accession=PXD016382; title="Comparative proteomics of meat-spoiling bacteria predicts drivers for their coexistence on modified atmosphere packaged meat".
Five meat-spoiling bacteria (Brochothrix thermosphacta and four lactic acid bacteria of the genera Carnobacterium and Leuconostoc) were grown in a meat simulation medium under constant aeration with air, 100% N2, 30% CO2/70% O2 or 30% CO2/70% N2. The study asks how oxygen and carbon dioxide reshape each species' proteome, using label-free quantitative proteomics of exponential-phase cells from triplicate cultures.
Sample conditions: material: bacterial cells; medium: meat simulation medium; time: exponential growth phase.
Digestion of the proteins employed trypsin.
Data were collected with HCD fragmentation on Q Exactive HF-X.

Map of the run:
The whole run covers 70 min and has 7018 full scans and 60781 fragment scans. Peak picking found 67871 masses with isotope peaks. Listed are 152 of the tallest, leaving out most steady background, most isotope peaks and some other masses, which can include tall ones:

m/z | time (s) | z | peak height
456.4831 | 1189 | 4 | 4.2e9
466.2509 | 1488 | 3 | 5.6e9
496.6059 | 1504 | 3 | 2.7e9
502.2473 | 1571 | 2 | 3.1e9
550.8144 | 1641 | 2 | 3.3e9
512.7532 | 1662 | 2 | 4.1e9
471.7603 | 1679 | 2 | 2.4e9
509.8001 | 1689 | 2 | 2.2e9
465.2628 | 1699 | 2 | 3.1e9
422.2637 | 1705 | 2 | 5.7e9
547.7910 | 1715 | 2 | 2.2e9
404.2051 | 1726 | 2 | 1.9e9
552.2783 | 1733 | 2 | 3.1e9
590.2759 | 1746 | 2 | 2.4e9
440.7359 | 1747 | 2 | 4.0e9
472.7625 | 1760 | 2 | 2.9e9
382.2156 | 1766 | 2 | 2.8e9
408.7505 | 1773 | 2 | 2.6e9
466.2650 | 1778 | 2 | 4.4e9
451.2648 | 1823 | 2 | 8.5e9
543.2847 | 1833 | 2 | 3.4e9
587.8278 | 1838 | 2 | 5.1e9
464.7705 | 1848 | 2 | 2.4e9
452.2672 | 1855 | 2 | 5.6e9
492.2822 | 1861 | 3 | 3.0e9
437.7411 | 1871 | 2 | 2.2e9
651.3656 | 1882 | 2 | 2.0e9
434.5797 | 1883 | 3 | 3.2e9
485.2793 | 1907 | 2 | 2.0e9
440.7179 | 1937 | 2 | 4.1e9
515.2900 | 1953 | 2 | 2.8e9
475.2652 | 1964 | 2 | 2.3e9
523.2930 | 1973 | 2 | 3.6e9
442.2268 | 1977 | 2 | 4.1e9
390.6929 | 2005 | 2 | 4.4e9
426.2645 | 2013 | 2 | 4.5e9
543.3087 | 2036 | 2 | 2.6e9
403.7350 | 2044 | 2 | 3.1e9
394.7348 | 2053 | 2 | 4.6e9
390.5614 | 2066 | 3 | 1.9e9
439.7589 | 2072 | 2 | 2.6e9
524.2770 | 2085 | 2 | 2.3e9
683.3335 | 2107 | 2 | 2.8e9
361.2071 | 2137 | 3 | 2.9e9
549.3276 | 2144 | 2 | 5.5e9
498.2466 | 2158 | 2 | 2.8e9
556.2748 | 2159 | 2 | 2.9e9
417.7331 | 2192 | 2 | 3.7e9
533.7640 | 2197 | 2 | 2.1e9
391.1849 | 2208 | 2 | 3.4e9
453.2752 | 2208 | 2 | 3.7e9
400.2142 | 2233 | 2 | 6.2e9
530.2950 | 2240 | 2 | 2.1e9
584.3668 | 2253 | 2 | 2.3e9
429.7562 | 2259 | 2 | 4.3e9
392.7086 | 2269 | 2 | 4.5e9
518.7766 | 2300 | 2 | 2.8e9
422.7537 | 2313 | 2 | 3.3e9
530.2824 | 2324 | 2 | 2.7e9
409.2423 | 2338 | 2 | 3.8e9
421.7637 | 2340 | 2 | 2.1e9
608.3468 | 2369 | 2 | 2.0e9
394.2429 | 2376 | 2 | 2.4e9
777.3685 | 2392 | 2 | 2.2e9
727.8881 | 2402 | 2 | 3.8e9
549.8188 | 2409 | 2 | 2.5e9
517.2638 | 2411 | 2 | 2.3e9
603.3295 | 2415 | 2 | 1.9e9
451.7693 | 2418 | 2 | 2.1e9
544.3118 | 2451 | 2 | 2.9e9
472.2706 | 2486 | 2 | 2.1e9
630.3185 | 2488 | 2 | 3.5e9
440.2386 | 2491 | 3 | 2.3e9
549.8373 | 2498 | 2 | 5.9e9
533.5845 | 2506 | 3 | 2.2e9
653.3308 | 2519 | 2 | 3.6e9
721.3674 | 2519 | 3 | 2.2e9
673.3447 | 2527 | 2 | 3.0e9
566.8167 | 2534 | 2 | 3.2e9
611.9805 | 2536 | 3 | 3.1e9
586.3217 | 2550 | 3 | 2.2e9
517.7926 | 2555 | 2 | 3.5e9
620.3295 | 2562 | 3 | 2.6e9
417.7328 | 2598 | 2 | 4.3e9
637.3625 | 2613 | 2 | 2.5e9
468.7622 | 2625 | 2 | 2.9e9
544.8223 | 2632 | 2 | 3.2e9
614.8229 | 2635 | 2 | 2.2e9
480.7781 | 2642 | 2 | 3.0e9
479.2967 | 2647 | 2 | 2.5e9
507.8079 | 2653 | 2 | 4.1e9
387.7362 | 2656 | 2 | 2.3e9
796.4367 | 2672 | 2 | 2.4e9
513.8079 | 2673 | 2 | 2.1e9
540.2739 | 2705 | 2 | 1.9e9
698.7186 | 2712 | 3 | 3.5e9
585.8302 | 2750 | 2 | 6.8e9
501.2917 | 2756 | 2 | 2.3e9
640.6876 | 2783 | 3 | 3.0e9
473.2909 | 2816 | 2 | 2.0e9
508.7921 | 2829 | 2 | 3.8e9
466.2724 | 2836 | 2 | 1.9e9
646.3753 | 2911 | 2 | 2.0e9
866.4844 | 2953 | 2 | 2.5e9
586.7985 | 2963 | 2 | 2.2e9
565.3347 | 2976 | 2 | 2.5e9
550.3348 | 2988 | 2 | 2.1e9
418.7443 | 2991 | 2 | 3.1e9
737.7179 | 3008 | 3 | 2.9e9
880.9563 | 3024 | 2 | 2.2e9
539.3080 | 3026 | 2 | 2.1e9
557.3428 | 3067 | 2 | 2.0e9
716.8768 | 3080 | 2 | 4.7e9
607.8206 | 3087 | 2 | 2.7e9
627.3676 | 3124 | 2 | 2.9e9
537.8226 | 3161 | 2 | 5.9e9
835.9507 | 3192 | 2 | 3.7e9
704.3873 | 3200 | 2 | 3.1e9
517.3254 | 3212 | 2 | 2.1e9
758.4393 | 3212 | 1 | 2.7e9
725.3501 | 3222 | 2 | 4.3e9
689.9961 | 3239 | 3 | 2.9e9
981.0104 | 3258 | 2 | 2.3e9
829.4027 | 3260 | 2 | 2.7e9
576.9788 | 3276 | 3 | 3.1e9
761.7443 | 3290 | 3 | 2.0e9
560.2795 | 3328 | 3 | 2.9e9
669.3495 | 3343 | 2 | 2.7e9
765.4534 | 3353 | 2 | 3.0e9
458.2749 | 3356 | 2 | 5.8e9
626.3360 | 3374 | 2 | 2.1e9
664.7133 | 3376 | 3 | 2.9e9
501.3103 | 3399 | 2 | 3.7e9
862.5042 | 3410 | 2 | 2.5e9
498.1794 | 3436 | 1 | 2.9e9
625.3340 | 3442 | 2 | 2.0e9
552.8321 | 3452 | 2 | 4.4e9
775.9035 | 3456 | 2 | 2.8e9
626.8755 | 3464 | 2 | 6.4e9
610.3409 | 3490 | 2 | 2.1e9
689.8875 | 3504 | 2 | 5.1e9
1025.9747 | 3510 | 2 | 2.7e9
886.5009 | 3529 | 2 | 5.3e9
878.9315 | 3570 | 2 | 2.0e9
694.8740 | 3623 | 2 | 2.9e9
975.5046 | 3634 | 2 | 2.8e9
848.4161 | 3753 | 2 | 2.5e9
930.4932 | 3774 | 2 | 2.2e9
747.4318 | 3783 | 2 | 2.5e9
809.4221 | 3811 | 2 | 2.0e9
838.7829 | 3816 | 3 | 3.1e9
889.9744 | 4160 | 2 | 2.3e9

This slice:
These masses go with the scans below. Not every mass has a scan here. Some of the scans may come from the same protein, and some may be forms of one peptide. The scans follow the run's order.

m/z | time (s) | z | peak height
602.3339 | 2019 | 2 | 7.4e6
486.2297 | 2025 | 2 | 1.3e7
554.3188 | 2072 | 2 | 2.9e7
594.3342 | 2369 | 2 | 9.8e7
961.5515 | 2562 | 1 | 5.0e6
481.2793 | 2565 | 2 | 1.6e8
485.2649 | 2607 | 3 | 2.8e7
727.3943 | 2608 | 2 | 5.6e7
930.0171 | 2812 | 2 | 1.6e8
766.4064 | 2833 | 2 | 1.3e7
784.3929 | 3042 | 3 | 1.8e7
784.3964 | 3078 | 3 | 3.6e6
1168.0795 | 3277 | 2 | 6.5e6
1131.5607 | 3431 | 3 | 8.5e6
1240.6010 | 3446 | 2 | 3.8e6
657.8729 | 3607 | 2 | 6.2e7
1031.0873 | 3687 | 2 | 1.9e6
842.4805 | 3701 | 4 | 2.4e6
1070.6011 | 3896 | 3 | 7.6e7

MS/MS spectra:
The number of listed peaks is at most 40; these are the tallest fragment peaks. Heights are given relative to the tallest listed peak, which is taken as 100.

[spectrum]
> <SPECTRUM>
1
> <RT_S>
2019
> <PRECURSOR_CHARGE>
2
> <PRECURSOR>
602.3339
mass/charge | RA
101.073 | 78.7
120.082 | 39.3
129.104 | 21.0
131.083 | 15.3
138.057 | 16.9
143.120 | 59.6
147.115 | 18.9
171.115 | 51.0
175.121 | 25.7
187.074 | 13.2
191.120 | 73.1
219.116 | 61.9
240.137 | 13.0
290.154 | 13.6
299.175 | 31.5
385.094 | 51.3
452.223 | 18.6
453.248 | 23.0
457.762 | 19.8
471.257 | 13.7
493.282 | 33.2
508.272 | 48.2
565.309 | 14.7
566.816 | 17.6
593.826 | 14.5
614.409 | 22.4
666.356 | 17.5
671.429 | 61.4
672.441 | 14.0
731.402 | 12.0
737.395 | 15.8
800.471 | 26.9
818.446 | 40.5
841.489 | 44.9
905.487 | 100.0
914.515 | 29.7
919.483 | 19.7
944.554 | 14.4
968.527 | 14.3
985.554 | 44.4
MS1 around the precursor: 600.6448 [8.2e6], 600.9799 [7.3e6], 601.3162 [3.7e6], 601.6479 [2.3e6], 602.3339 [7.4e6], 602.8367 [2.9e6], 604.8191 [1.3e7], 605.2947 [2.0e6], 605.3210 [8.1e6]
Top hit: AVQPAATLAM[+15.9949]SK
Probability correct: 99%
Explained peaks:
147.115 y1
452.223 y4
565.309 y5
666.356 y6
737.395 y7
905.487 y9
453.248 y9++
566.816 y11++
171.115 b2
299.175 b3
129.104 y1-H2O
841.489 y9-CH4SO
508.272 y10-H2O++
143.120 a2
240.137 internal PAA
101.073 immonium Q

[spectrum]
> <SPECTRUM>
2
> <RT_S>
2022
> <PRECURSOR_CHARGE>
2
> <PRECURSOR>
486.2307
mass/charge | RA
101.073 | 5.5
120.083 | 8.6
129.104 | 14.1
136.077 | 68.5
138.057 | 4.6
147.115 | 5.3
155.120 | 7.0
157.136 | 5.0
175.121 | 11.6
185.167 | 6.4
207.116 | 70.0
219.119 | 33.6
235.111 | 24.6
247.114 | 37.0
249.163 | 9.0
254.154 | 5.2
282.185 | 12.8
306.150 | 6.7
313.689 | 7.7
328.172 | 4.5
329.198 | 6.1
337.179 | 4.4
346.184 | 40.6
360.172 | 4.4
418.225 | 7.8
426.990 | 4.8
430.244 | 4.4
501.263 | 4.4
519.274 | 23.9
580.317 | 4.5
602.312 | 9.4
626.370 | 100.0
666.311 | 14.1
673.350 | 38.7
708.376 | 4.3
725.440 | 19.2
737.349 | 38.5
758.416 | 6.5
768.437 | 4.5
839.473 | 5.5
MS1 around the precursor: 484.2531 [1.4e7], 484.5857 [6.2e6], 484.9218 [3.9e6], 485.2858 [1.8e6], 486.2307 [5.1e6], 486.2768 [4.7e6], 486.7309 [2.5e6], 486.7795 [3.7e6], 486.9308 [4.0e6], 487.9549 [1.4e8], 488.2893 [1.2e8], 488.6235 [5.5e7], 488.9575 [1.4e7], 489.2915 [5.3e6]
Top hit: AYAM[+15.9949]TGWR
Probability correct: 99%
Explained peaks:
175.121 y1
418.225 y3
519.274 y4
666.311 y5
737.349 y6
235.111 b2
306.150 b3
501.263 y4-H2O
602.312 y5-CH4SO
673.350 y6-CH4SO
360.172 y6-H2O++
207.116 a2
136.077 immonium Y

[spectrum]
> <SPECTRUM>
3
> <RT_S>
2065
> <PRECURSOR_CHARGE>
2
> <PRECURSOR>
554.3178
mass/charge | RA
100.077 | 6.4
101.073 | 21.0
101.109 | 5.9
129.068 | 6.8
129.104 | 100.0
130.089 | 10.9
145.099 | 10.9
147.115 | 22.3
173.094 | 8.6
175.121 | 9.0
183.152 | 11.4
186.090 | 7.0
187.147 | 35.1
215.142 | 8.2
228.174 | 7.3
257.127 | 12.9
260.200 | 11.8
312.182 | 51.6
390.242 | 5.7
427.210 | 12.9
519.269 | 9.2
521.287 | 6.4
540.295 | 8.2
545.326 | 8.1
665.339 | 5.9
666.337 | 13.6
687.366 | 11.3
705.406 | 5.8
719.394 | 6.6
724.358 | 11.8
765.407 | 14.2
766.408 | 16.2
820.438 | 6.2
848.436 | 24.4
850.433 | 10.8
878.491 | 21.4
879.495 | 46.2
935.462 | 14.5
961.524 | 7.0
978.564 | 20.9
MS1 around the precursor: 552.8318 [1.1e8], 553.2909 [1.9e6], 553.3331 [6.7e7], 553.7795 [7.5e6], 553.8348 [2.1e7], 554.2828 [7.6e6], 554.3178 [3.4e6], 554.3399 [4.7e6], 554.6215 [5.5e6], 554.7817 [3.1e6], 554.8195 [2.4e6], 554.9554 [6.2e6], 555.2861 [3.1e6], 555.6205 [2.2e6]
Top hit: RYQASIELK
Probability correct: 90%
Explained peaks:
147.115 y1
260.200 y2
519.269 b4
719.394 b6
848.436 b7
961.524 b8
129.104 y1-H2O
130.089 y1-NH3
820.438 a7
101.073 immonium Q
101.109 immonium K

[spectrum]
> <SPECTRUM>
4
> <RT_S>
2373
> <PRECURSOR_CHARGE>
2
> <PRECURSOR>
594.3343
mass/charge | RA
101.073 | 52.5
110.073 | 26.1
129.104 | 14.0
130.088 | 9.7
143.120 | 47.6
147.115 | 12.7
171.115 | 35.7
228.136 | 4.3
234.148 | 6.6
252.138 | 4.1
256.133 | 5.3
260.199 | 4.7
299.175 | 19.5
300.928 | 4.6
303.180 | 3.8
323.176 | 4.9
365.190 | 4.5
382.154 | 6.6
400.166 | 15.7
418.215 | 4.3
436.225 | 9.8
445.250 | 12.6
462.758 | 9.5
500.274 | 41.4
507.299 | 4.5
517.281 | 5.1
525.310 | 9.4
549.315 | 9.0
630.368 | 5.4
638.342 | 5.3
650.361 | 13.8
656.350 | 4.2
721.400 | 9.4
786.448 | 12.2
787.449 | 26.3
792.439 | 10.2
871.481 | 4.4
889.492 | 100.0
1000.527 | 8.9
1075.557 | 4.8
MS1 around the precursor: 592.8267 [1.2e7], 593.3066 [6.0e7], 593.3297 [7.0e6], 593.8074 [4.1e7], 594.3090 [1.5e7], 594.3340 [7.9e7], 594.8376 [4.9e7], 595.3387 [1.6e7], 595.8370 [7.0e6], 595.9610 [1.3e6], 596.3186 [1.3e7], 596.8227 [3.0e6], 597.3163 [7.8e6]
Against scan 1, this peptide measures about 16.00 Da lighter. The peaks in common include that scan's b2, b3 and y1. Shifted by that mass: scan 1's y4 to 436.225, y5 to 549.315, y6 to 650.361, y7 to 721.400, y9 to 889.492.
Top hit: AVQPAATLAMSK
Probability correct: 99%
Explained peaks:
147.115 y1
234.148 y2
365.190 y3
436.225 y4
549.315 y5
650.361 y6
721.400 y7
792.439 y8
889.492 y9
445.250 y9++
171.115 b2
299.175 b3
129.104 y1-H2O
130.088 y1-NH3
418.215 y4-H2O
871.481 y9-H2O
1000.527 y10-NH3
500.274 y10-H2O++
143.120 a2
228.136 internal VQ
525.310 internal PAATLA
101.073 immonium Q

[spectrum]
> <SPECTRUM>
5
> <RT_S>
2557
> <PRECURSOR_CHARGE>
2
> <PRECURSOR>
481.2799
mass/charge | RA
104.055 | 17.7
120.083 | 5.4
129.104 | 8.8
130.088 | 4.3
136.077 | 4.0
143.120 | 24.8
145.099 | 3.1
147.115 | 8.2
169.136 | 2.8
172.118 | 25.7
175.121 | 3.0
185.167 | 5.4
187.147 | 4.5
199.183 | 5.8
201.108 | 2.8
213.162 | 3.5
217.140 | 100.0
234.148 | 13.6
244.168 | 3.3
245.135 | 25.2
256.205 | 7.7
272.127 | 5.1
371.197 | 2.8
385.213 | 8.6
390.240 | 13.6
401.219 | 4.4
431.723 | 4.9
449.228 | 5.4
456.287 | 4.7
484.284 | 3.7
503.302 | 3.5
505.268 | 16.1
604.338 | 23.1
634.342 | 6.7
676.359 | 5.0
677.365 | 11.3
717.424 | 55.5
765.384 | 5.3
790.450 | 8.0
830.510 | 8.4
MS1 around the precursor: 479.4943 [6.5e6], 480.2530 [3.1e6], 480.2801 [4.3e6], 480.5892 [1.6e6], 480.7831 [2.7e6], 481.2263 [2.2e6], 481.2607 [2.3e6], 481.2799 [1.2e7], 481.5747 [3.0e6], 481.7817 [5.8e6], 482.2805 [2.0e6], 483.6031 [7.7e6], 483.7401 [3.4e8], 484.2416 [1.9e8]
Top hit: MIIVDGVSK
Probability correct: 99%
Explained peaks:
147.115 y1
234.148 y2
390.240 y4
505.268 y5
604.338 y6
717.424 y7
830.510 y8
245.135 b2
129.104 y1-H2O
130.088 y1-NH3
217.140 a2
185.167 internal IV-CO
213.162 internal IV
272.127 internal VDG
371.197 internal VDGV
385.213 internal IVDG
104.055 immonium M

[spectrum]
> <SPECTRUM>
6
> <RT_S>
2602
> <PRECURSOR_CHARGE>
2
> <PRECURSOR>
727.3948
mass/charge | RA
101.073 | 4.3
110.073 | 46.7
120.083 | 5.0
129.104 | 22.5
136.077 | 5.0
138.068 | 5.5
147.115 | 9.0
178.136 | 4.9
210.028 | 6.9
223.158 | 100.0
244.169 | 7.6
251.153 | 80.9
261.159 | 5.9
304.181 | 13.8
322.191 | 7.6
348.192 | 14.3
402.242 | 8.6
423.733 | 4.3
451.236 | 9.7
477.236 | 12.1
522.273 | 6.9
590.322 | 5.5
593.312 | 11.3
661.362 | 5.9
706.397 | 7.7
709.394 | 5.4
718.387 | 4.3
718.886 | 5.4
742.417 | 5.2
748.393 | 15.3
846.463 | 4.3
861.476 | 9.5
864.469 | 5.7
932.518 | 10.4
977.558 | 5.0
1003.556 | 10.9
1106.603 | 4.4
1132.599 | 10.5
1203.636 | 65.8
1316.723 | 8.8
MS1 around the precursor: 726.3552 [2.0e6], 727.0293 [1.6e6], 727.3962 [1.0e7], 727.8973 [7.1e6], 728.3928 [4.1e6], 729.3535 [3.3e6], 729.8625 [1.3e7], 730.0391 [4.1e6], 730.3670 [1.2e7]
Top hit: HIAEAAISAIESNK
Probability correct: 99%
Explained peaks:
147.115 y1
261.159 y2
348.192 y3
477.236 y4
590.322 y5
661.362 y6
748.393 y7
861.476 y8
932.518 y9
1003.556 y10
1132.599 y11
1203.636 y12
1316.723 y13
251.153 b2
322.191 b3
451.236 b4
522.273 b5
593.312 b6
706.397 b7
864.469 b9
977.558 b10
1106.603 b11
129.104 y1-H2O
304.181 b3-H2O
846.463 b9-H2O
423.733 b9-H2O++
223.158 a2
718.387 p-H2O++
718.886 p-NH3++
110.073 immonium H

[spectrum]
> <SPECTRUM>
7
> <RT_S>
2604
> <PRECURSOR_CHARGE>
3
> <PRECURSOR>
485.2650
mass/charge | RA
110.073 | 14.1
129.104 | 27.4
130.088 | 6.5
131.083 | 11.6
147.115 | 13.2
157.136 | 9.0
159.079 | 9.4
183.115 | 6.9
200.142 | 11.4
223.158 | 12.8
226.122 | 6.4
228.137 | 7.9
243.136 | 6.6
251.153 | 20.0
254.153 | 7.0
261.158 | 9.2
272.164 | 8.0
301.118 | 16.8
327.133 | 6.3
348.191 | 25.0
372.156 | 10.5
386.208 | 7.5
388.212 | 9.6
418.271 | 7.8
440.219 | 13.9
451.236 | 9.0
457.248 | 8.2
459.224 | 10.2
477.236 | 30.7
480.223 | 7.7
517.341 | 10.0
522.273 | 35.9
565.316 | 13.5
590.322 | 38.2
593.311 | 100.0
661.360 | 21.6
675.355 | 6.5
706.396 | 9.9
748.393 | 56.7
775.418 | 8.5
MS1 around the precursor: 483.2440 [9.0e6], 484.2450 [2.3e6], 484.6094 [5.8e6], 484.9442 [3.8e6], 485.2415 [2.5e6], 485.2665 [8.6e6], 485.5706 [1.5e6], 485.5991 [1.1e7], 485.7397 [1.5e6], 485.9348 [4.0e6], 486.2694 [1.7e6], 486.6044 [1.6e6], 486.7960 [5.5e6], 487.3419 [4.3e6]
Same neutral mass as scan 6, at another charge and at about the same time. Recurring here: scan 6's b7, y1, y2, y3, y4, y5, y6 and y7.
Top hit: HIAEAAISAIESNK
Probability correct: 99%
Explained peaks:
147.115 y1
261.158 y2
131.083 y2++
348.191 y3
477.236 y4
590.322 y5
661.360 y6
748.393 y7
251.153 b2
451.236 b4
226.122 b4++
522.273 b5
593.311 b6
706.396 b7
129.104 y1-H2O
130.088 y1-NH3
459.224 y4-H2O
775.418 b8-H2O
388.212 b8-H2O++
223.158 a2
565.316 a6
159.079 internal SA
243.136 internal IE
254.153 internal AIS-H2O
272.164 internal AIS
110.073 immonium H

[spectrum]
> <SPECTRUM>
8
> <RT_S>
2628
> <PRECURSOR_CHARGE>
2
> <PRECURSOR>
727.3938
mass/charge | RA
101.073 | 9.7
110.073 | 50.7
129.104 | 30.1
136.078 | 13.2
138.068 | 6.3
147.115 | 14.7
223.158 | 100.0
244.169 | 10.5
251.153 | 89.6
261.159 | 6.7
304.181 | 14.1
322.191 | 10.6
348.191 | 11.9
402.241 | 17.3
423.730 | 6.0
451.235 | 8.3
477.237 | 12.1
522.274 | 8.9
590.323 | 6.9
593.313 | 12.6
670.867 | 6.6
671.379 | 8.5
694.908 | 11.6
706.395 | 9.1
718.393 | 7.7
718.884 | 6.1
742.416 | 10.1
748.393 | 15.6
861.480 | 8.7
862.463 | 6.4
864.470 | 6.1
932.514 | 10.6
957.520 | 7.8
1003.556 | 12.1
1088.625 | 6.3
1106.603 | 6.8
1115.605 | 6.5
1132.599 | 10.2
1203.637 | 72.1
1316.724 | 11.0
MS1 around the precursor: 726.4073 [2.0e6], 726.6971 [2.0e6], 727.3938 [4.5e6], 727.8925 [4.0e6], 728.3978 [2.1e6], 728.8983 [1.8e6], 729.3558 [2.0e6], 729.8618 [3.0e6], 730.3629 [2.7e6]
Same neutral mass as scan 7, at another charge and at about the same time. The peaks in common include scan 7's b6, b7, y1, y2, y3, y4, y5 and y7.
Top hit: HIAEAAISAIESNK
Probability correct: 99%
Explained peaks:
147.115 y1
261.159 y2
348.191 y3
477.237 y4
590.323 y5
748.393 y7
861.480 y8
932.514 y9
1003.556 y10
1132.599 y11
1203.637 y12
1316.724 y13
251.153 b2
322.191 b3
451.235 b4
522.274 b5
593.313 b6
706.395 b7
864.470 b9
1106.603 b11
129.104 y1-H2O
304.181 b3-H2O
423.730 b9-H2O++
223.158 a2
718.393 p-H2O++
718.884 p-NH3++
110.073 immonium H

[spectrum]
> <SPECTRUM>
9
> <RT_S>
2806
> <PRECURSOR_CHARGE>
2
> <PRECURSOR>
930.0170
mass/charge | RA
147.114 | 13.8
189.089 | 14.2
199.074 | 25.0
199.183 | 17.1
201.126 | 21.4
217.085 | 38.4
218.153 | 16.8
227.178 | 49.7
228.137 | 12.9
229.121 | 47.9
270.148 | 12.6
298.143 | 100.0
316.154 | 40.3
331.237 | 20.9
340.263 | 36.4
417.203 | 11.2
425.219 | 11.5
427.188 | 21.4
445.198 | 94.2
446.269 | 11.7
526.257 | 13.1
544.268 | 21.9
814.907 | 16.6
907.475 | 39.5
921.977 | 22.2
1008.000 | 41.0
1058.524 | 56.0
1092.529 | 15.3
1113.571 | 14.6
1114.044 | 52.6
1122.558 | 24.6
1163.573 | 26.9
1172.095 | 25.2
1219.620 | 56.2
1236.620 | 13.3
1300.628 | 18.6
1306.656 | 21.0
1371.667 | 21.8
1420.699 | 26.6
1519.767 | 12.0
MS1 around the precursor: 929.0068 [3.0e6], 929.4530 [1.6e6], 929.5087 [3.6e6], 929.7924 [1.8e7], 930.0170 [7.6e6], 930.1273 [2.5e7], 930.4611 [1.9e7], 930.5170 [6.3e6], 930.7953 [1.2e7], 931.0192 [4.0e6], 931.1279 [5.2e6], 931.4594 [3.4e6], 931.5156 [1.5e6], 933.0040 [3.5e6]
Top hit: LIIVNSPTNPTGQVYSR
Probability correct: 99%
Explained peaks:
425.219 y3
907.475 y8
1122.558 y10
1219.620 y11
1306.656 y12
1420.699 y13
1519.767 y14
227.178 b2
340.263 b3
199.183 a2

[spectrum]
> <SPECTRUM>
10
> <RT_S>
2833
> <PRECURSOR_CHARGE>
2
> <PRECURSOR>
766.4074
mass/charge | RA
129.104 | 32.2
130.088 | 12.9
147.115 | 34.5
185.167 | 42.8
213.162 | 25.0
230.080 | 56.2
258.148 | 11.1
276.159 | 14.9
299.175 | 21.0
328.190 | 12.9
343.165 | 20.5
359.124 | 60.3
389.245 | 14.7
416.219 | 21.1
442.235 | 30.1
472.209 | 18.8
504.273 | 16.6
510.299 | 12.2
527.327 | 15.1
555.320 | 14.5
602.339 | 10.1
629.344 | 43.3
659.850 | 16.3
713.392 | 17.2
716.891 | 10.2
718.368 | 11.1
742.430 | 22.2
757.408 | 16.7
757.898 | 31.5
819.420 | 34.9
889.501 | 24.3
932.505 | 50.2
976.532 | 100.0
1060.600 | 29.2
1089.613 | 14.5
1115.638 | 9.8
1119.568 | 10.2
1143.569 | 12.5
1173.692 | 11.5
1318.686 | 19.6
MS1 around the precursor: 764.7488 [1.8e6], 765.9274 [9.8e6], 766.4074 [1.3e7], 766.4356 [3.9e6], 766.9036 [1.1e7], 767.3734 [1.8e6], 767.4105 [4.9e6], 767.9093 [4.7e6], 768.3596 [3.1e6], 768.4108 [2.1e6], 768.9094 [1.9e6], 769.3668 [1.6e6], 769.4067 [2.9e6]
Top hit: NDELKLTVDDLEK
Probability correct: 99%
Explained peaks:
147.115 y1
276.159 y2
389.245 y3
504.273 y4
718.368 y6
819.420 y7
932.505 y8
1060.600 y9
1173.692 y10
230.080 b2
359.124 b3
472.209 b4
713.392 b6
1143.569 b10
129.104 y1-H2O
130.088 y1-NH3
258.148 y2-H2O
757.898 p-NH3++
Apparently also in the isolation window: VLDNISFIGRPGDK [z=2] - b2 213.162, b3 328.190, y4 416.219, b4 442.235, b5 555.320, y6 629.344, y7 742.430, y8 889.501, y9 976.532, y10 1089.613, b10 1115.638, y12 1318.686

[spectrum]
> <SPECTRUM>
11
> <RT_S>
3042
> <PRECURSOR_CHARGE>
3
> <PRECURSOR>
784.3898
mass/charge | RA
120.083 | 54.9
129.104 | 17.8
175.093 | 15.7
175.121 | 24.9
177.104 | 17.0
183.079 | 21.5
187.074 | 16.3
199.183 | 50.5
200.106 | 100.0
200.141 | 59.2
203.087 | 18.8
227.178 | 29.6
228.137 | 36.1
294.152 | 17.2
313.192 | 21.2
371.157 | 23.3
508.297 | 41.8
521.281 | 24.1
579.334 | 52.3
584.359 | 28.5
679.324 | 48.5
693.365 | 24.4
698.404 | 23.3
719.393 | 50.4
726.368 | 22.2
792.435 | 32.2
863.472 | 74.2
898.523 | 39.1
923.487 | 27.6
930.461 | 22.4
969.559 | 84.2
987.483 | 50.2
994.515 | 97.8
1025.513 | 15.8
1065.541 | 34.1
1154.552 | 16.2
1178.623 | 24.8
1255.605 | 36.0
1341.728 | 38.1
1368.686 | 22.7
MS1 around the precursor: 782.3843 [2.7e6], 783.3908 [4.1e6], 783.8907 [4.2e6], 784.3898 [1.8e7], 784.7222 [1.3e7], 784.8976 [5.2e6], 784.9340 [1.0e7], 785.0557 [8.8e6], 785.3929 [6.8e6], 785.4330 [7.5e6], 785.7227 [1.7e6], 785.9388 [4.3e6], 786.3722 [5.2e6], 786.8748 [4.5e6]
Top hit: ILEEAHVAMPSGEGFGM[+15.9949]AGYLR
Probability correct: 99%
Explained peaks:
175.121 y1
508.297 y4
579.334 y5
726.368 y6
930.461 y8
987.483 y9
679.324 y13++
227.178 b2
693.365 b6
792.435 b7
863.472 b8
994.515 b9
719.393 y7-CH4SO
923.487 y9-CH4SO
199.183 a2
175.093 internal AM-CO
187.074 internal GE
203.087 internal AM
120.083 immonium F
Apparently also in the isolation window: AQLTEEDFINIM[+15.9949]K [z=2] - b2 200.106, y2 294.152, b3 313.192, y4 521.281, y8 1025.513, y9 1154.552, y10 1255.605, y11 1368.686

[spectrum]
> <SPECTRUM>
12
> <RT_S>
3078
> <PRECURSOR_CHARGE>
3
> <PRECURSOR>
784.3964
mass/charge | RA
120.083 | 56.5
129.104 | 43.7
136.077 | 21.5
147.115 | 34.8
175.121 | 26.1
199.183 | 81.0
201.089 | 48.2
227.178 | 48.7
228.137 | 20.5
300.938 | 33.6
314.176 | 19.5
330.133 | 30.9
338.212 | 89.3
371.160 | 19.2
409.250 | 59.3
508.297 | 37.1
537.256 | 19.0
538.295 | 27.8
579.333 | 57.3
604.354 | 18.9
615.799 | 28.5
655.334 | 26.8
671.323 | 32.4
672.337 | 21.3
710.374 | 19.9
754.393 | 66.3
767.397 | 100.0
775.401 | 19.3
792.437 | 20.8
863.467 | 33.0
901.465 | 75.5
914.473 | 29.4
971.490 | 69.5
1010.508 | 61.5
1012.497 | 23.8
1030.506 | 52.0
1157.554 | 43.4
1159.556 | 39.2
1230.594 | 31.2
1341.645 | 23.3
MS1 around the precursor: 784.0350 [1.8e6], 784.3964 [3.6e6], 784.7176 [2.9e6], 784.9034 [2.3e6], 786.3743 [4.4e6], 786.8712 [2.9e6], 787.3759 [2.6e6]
The same precursor as scan 11. A modification may sit on another residue here, which would move the fragments between the two sites. Shared peaks include scan 11's b2, b7, b8, y1, y4 and y5.
Top hit: ILEEAHVAM[+15.9949]PSGEGFGMAGYLR
Probability correct: 90%
Explained peaks:
175.121 y1
508.297 y4
579.333 y5
710.374 y6
767.397 y7
914.473 y8
971.490 y9
1157.554 y11
1341.645 y13
671.323 y13++
227.178 b2
792.437 b7
863.467 b8
1010.508 b9
338.212 b3-H2O
538.295 b5-H2O
199.183 a2
201.089 internal EA
330.133 internal EEA
371.160 internal PSGE
120.083 immonium F
136.077 immonium Y

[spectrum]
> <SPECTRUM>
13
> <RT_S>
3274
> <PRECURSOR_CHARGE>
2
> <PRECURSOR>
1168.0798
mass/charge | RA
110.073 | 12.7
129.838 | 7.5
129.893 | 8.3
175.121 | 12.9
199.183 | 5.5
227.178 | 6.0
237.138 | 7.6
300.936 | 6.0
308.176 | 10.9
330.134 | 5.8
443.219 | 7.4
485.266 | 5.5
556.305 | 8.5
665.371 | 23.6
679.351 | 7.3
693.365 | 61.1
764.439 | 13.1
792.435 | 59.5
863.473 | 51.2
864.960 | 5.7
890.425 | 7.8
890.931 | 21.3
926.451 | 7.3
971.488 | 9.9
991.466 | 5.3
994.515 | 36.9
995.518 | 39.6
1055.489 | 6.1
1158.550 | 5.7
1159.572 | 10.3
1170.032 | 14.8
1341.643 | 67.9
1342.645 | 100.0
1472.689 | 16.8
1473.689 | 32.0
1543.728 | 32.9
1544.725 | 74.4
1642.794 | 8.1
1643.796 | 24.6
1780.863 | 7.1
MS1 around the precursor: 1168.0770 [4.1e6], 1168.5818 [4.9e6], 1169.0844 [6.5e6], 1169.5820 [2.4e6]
Against scan 11, this peptide measures about 16.00 Da lighter. Shared peaks include that scan's b2, b6, b7, b8, b9 and y1. Moved by the same mass: scan 11's y9 to 971.488.
Top hit: ILEEAHVAMPSGEGFGMAGYLR
Probability correct: 90%
Explained peaks:
175.121 y1
971.488 y9
1341.643 y13
1472.689 y14
1543.728 y15
1642.794 y16
890.425 y17++
227.178 b2
485.266 b4
556.305 b5
693.365 b6
792.435 b7
863.473 b8
994.515 b9
199.183 a2
665.371 a6
764.439 a7
1159.572 p-NH3++
237.138 internal HV
308.176 internal AHV
330.134 internal EEA
443.219 internal LEEA
110.073 immonium H
995.518 b9 M+1
1342.645 y13 M+1

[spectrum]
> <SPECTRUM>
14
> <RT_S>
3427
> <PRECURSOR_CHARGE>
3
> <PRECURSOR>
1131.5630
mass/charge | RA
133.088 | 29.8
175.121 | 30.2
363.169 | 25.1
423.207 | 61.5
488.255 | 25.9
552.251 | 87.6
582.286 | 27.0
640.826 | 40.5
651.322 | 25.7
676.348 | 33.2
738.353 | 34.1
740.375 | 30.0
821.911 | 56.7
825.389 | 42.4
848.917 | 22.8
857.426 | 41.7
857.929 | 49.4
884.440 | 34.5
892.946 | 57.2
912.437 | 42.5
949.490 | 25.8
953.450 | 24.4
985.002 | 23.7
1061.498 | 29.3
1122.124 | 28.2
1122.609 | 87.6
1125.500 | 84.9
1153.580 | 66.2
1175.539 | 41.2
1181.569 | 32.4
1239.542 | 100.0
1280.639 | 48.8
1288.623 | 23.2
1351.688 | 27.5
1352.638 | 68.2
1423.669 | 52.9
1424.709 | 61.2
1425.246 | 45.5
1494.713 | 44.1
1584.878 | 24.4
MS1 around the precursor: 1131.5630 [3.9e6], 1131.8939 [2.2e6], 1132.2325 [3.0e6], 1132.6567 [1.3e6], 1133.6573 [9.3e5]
Top hit: LLDHMTSNPTAVAQYAAIAALNGN[+0.9840]QSSVETM[+15.9949]R with an M+1 precursor
Probability correct: 85%
Explained peaks:
175.121 y1
423.207 y3
552.251 y4
651.322 y5
738.353 y6
825.389 y7
953.450 y8
1125.500 y10
1239.542 y11
1352.638 y12
1423.669 y13
1494.713 y14
912.437 b8
1181.569 b11
1280.639 b12
640.826 b12++
1351.688 b13
676.348 b13++
740.375 b14++
821.911 b15++
857.426 b16++
892.946 b17++
949.490 b18++
985.002 b19++
488.255 y4-CH4SO
1061.498 y10-CH4SO
1175.539 y11-CH4SO
1288.623 y12-CH4SO
582.286 b11-H2O++
848.917 b16-NH3++
884.440 b17-NH3++
1153.580 a11
363.169 internal AQY
857.929 b16++ M+1

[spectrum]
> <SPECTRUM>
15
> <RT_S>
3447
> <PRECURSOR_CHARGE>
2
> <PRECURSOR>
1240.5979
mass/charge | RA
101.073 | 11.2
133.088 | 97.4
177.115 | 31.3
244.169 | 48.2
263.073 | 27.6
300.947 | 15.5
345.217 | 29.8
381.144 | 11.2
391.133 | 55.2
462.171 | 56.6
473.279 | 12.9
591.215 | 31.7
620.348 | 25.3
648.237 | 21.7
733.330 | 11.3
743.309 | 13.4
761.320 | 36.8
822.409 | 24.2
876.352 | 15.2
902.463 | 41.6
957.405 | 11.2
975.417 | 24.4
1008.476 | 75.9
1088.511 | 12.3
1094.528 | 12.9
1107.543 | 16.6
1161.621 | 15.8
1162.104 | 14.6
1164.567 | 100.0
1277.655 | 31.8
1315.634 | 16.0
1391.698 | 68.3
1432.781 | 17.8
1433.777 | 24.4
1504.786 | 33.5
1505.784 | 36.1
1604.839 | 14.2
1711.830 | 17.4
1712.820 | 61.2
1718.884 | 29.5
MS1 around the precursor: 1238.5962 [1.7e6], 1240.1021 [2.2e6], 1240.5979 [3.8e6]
Top hit: DM[+15.9949]QAEGIDVINLGVGESDFQTPK with an M+1 precursor
Probability correct: 99%
Explained peaks:
244.169 y2
345.217 y3
473.279 y4
620.348 y5
822.409 y7
1008.476 y9
1107.543 y10
1164.567 y11
1277.655 y12
1391.698 y13
1504.786 y14
1718.884 y16
263.073 b2
391.133 b3
462.171 b4
591.215 b5
648.237 b6
761.320 b7
876.352 b8
975.417 b9
1088.511 b10
1315.634 b12
743.309 b7-H2O
957.405 b9-H2O
733.330 a7
101.073 immonium Q
1505.784 y14 M+1

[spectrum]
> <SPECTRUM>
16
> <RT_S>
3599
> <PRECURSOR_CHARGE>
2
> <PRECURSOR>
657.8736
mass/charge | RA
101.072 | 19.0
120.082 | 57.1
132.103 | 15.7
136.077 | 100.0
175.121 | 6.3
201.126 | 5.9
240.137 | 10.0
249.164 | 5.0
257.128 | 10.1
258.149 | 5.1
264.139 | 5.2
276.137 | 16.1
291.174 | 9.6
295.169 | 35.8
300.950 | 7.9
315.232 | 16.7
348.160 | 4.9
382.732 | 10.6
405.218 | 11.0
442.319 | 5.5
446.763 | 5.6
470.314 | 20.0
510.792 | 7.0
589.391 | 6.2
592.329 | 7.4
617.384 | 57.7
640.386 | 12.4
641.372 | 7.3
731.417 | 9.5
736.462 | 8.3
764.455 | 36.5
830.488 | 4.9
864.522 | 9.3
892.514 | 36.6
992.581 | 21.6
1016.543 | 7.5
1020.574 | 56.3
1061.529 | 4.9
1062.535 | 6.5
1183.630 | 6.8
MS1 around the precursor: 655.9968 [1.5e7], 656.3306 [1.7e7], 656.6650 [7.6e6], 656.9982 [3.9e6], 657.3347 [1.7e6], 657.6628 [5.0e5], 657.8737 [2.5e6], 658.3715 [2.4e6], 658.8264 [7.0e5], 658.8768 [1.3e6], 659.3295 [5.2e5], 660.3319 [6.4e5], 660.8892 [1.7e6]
Top hit: RLTVFFQQYI
Probability correct: 99%
Explained peaks:
132.103 y1
295.169 y2
470.314 b4
617.384 b5
764.455 b6
382.732 b6++
892.514 b7
446.763 b7++
1020.574 b8
510.792 b8++
1183.630 b9
592.329 b9++
405.218 y3-H2O
442.319 a4
589.391 a5
736.462 a6
864.522 a7
992.581 a8
201.126 internal TV
257.128 internal QQ
276.137 internal FQ
101.072 immonium Q
120.082 immonium F
136.077 immonium Y

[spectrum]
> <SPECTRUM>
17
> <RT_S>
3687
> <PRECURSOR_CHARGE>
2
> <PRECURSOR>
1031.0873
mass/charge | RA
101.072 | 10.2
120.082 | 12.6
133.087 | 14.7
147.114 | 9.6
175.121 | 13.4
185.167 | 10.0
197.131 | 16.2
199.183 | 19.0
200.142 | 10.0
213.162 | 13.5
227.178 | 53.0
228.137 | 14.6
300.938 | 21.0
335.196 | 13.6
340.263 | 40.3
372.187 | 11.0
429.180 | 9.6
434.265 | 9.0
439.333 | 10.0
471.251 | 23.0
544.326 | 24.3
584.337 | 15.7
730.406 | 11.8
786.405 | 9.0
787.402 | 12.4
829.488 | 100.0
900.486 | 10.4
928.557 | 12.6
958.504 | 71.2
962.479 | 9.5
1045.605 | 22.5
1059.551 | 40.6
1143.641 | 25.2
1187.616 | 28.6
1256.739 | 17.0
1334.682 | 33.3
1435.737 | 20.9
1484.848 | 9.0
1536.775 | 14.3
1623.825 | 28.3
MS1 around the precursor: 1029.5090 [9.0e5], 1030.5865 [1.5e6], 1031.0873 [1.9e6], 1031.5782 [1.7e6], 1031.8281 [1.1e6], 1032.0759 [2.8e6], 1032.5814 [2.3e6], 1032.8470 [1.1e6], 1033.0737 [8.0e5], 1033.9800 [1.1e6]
Top hit: LNTTFDLLNTVPGLQVSTK
Probability correct: 50%
Alternative assignments: LNTTFNLLNTVPGLQVSTK with an M+1 precursor, 35%
Different peptides fit this precursor.
Explained peaks (first sequence):
147.114 y1
335.196 y3
434.265 y4
829.488 y8
928.557 y9
1143.641 y11
1256.739 y12
1484.848 y14
228.137 b2
787.402 b7-H2O
900.486 b8-H2O
200.142 a2
101.072 immonium Q
120.082 immonium F

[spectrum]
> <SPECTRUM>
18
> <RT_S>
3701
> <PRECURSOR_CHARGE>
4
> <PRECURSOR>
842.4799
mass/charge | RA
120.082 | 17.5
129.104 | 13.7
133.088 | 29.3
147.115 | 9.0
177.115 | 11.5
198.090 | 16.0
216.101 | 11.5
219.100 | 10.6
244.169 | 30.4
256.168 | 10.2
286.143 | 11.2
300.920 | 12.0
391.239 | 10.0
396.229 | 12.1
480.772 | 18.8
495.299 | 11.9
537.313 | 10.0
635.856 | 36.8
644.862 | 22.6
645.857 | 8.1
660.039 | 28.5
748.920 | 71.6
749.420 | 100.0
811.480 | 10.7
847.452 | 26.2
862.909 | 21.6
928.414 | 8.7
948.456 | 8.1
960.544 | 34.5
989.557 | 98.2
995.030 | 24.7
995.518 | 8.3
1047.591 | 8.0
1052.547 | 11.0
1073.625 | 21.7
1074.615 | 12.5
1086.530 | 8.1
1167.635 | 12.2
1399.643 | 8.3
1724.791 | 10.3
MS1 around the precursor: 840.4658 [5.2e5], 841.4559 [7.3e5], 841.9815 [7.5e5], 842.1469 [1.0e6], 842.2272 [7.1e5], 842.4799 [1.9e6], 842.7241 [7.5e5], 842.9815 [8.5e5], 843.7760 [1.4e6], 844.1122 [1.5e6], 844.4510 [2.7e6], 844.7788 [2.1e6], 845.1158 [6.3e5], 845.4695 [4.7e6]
Top hit: RLNTTFNLLNTVPGLQVSTKPQGAFYLFPK with an M+2 precursor
Probability correct: 90%
Explained peaks:
147.115 y1
244.169 y2
391.239 y3
1167.635 y10
989.557 y18++
660.039 y18+++
847.452 b7
960.544 b8
480.772 b8++
1073.625 b9
537.313 b9++
644.862 b11++
129.104 y1-H2O
635.856 b11-H2O++
198.090 internal NT-H2O
216.101 internal NT
396.229 internal PGLQ
495.299 internal PGLQV
120.082 immonium F

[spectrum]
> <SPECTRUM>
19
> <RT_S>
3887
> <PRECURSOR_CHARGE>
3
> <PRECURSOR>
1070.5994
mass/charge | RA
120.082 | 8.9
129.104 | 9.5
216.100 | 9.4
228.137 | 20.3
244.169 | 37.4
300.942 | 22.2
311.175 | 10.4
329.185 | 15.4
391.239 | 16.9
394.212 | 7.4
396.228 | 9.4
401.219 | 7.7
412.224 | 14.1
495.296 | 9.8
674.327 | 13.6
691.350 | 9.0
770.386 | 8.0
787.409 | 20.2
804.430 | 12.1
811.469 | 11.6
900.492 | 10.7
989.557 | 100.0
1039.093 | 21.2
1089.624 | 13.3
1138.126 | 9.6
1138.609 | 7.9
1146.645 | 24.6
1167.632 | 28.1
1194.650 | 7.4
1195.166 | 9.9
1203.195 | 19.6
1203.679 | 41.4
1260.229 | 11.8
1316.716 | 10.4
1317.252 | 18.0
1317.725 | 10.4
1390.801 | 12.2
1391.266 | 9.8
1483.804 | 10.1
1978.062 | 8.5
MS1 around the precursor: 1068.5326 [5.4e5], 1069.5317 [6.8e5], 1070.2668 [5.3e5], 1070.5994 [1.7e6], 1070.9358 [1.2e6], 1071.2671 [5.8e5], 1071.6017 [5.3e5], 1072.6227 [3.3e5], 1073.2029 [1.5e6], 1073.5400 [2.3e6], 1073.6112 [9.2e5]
Top hit: LNTTFNLLNTVPGLQVSTKPQGAFYLFPK with an M+1 precursor
Probability correct: 90%
Explained peaks:
244.169 y2
391.239 y3
1167.632 y10
1483.804 y13
989.557 y18++
1039.093 y19++
1089.624 y20++
1146.645 y21++
1203.195 y22++
228.137 b2
329.185 b3
691.350 b6
804.430 b7
129.104 y1-H2O
1138.126 y21-NH3++
1194.650 y22-NH3++
311.175 b3-H2O
412.224 b4-H2O
674.327 b6-NH3
787.409 b7-NH3
900.492 b8-NH3
216.100 internal NT
396.228 internal PGLQ
495.296 internal PGLQV
120.082 immonium F

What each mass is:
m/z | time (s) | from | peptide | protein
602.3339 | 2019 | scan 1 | AVQPAATLAM[+15.9949]SK | Aminotransferase (A0AB35G087)
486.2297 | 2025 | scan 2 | AYAM[+15.9949]TGWR | Aminotransferase (A0AB35G087)
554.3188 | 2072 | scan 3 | RYQASIELK | Aminotransferase (A0AB35G087)
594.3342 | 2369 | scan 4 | AVQPAATLAMSK | Aminotransferase (A0AB35G087)
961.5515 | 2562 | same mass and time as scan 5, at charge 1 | MIIVDGVSK | Aminotransferase (A0AB35G087)
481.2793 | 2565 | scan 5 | MIIVDGVSK | Aminotransferase (A0AB35G087)
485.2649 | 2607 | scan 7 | HIAEAAISAIESNK | Aminotransferase (A0AB35G087)
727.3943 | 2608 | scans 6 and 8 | HIAEAAISAIESNK | Aminotransferase (A0AB35G087)
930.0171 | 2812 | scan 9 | LIIVNSPTNPTGQVYSR | Aminotransferase (A0AB35G087)
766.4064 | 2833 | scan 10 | NDELKLTVDDLEK | Aminotransferase (A0AB35G087)
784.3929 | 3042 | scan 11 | ILEEAHVAMPSGEGFGM[+15.9949]AGYLR | Aminotransferase (A0AB35G087)
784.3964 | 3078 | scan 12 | ILEEAHVAM[+15.9949]PSGEGFGMAGYLR | Aminotransferase (A0AB35G087)
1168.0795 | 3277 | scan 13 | ILEEAHVAMPSGEGFGMAGYLR | Aminotransferase (A0AB35G087)
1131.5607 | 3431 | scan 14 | LLDHMTSNPTAVAQYAAIAALNGN[+0.9840]QSSVETM[+15.9949]R with an M+1 precursor | Aminotransferase (A0AB35G087)
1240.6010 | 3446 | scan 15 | DM[+15.9949]QAEGIDVINLGVGESDFQTPK with an M+1 precursor | Aminotransferase (A0AB35G087)
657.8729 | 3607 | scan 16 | RLTVFFQQYI | a variant or close relative of Aminotransferase (A0AB35G087)
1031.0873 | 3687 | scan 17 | LNTTFDLLNTVPGLQVSTK (uncertain) | Aminotransferase (A0AB35G087) (or a close relative), if the peptide is right
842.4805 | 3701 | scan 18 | RLNTTFNLLNTVPGLQVSTKPQGAFYLFPK with an M+2 precursor | Aminotransferase (A0AB35G087)
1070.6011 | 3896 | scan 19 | LNTTFNLLNTVPGLQVSTKPQGAFYLFPK with an M+1 precursor | Aminotransferase (A0AB35G087)

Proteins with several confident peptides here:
- Scans 1, 2, 3, 4, 5, 6, 7, 8, 9, 10, 11, 12, 13, 14, 15, 16, 18 and 19: 13 peptides of Aminotransferase (KII88_07490, A0AB35G087) or of its close relatives. Scan 17 may belong here too.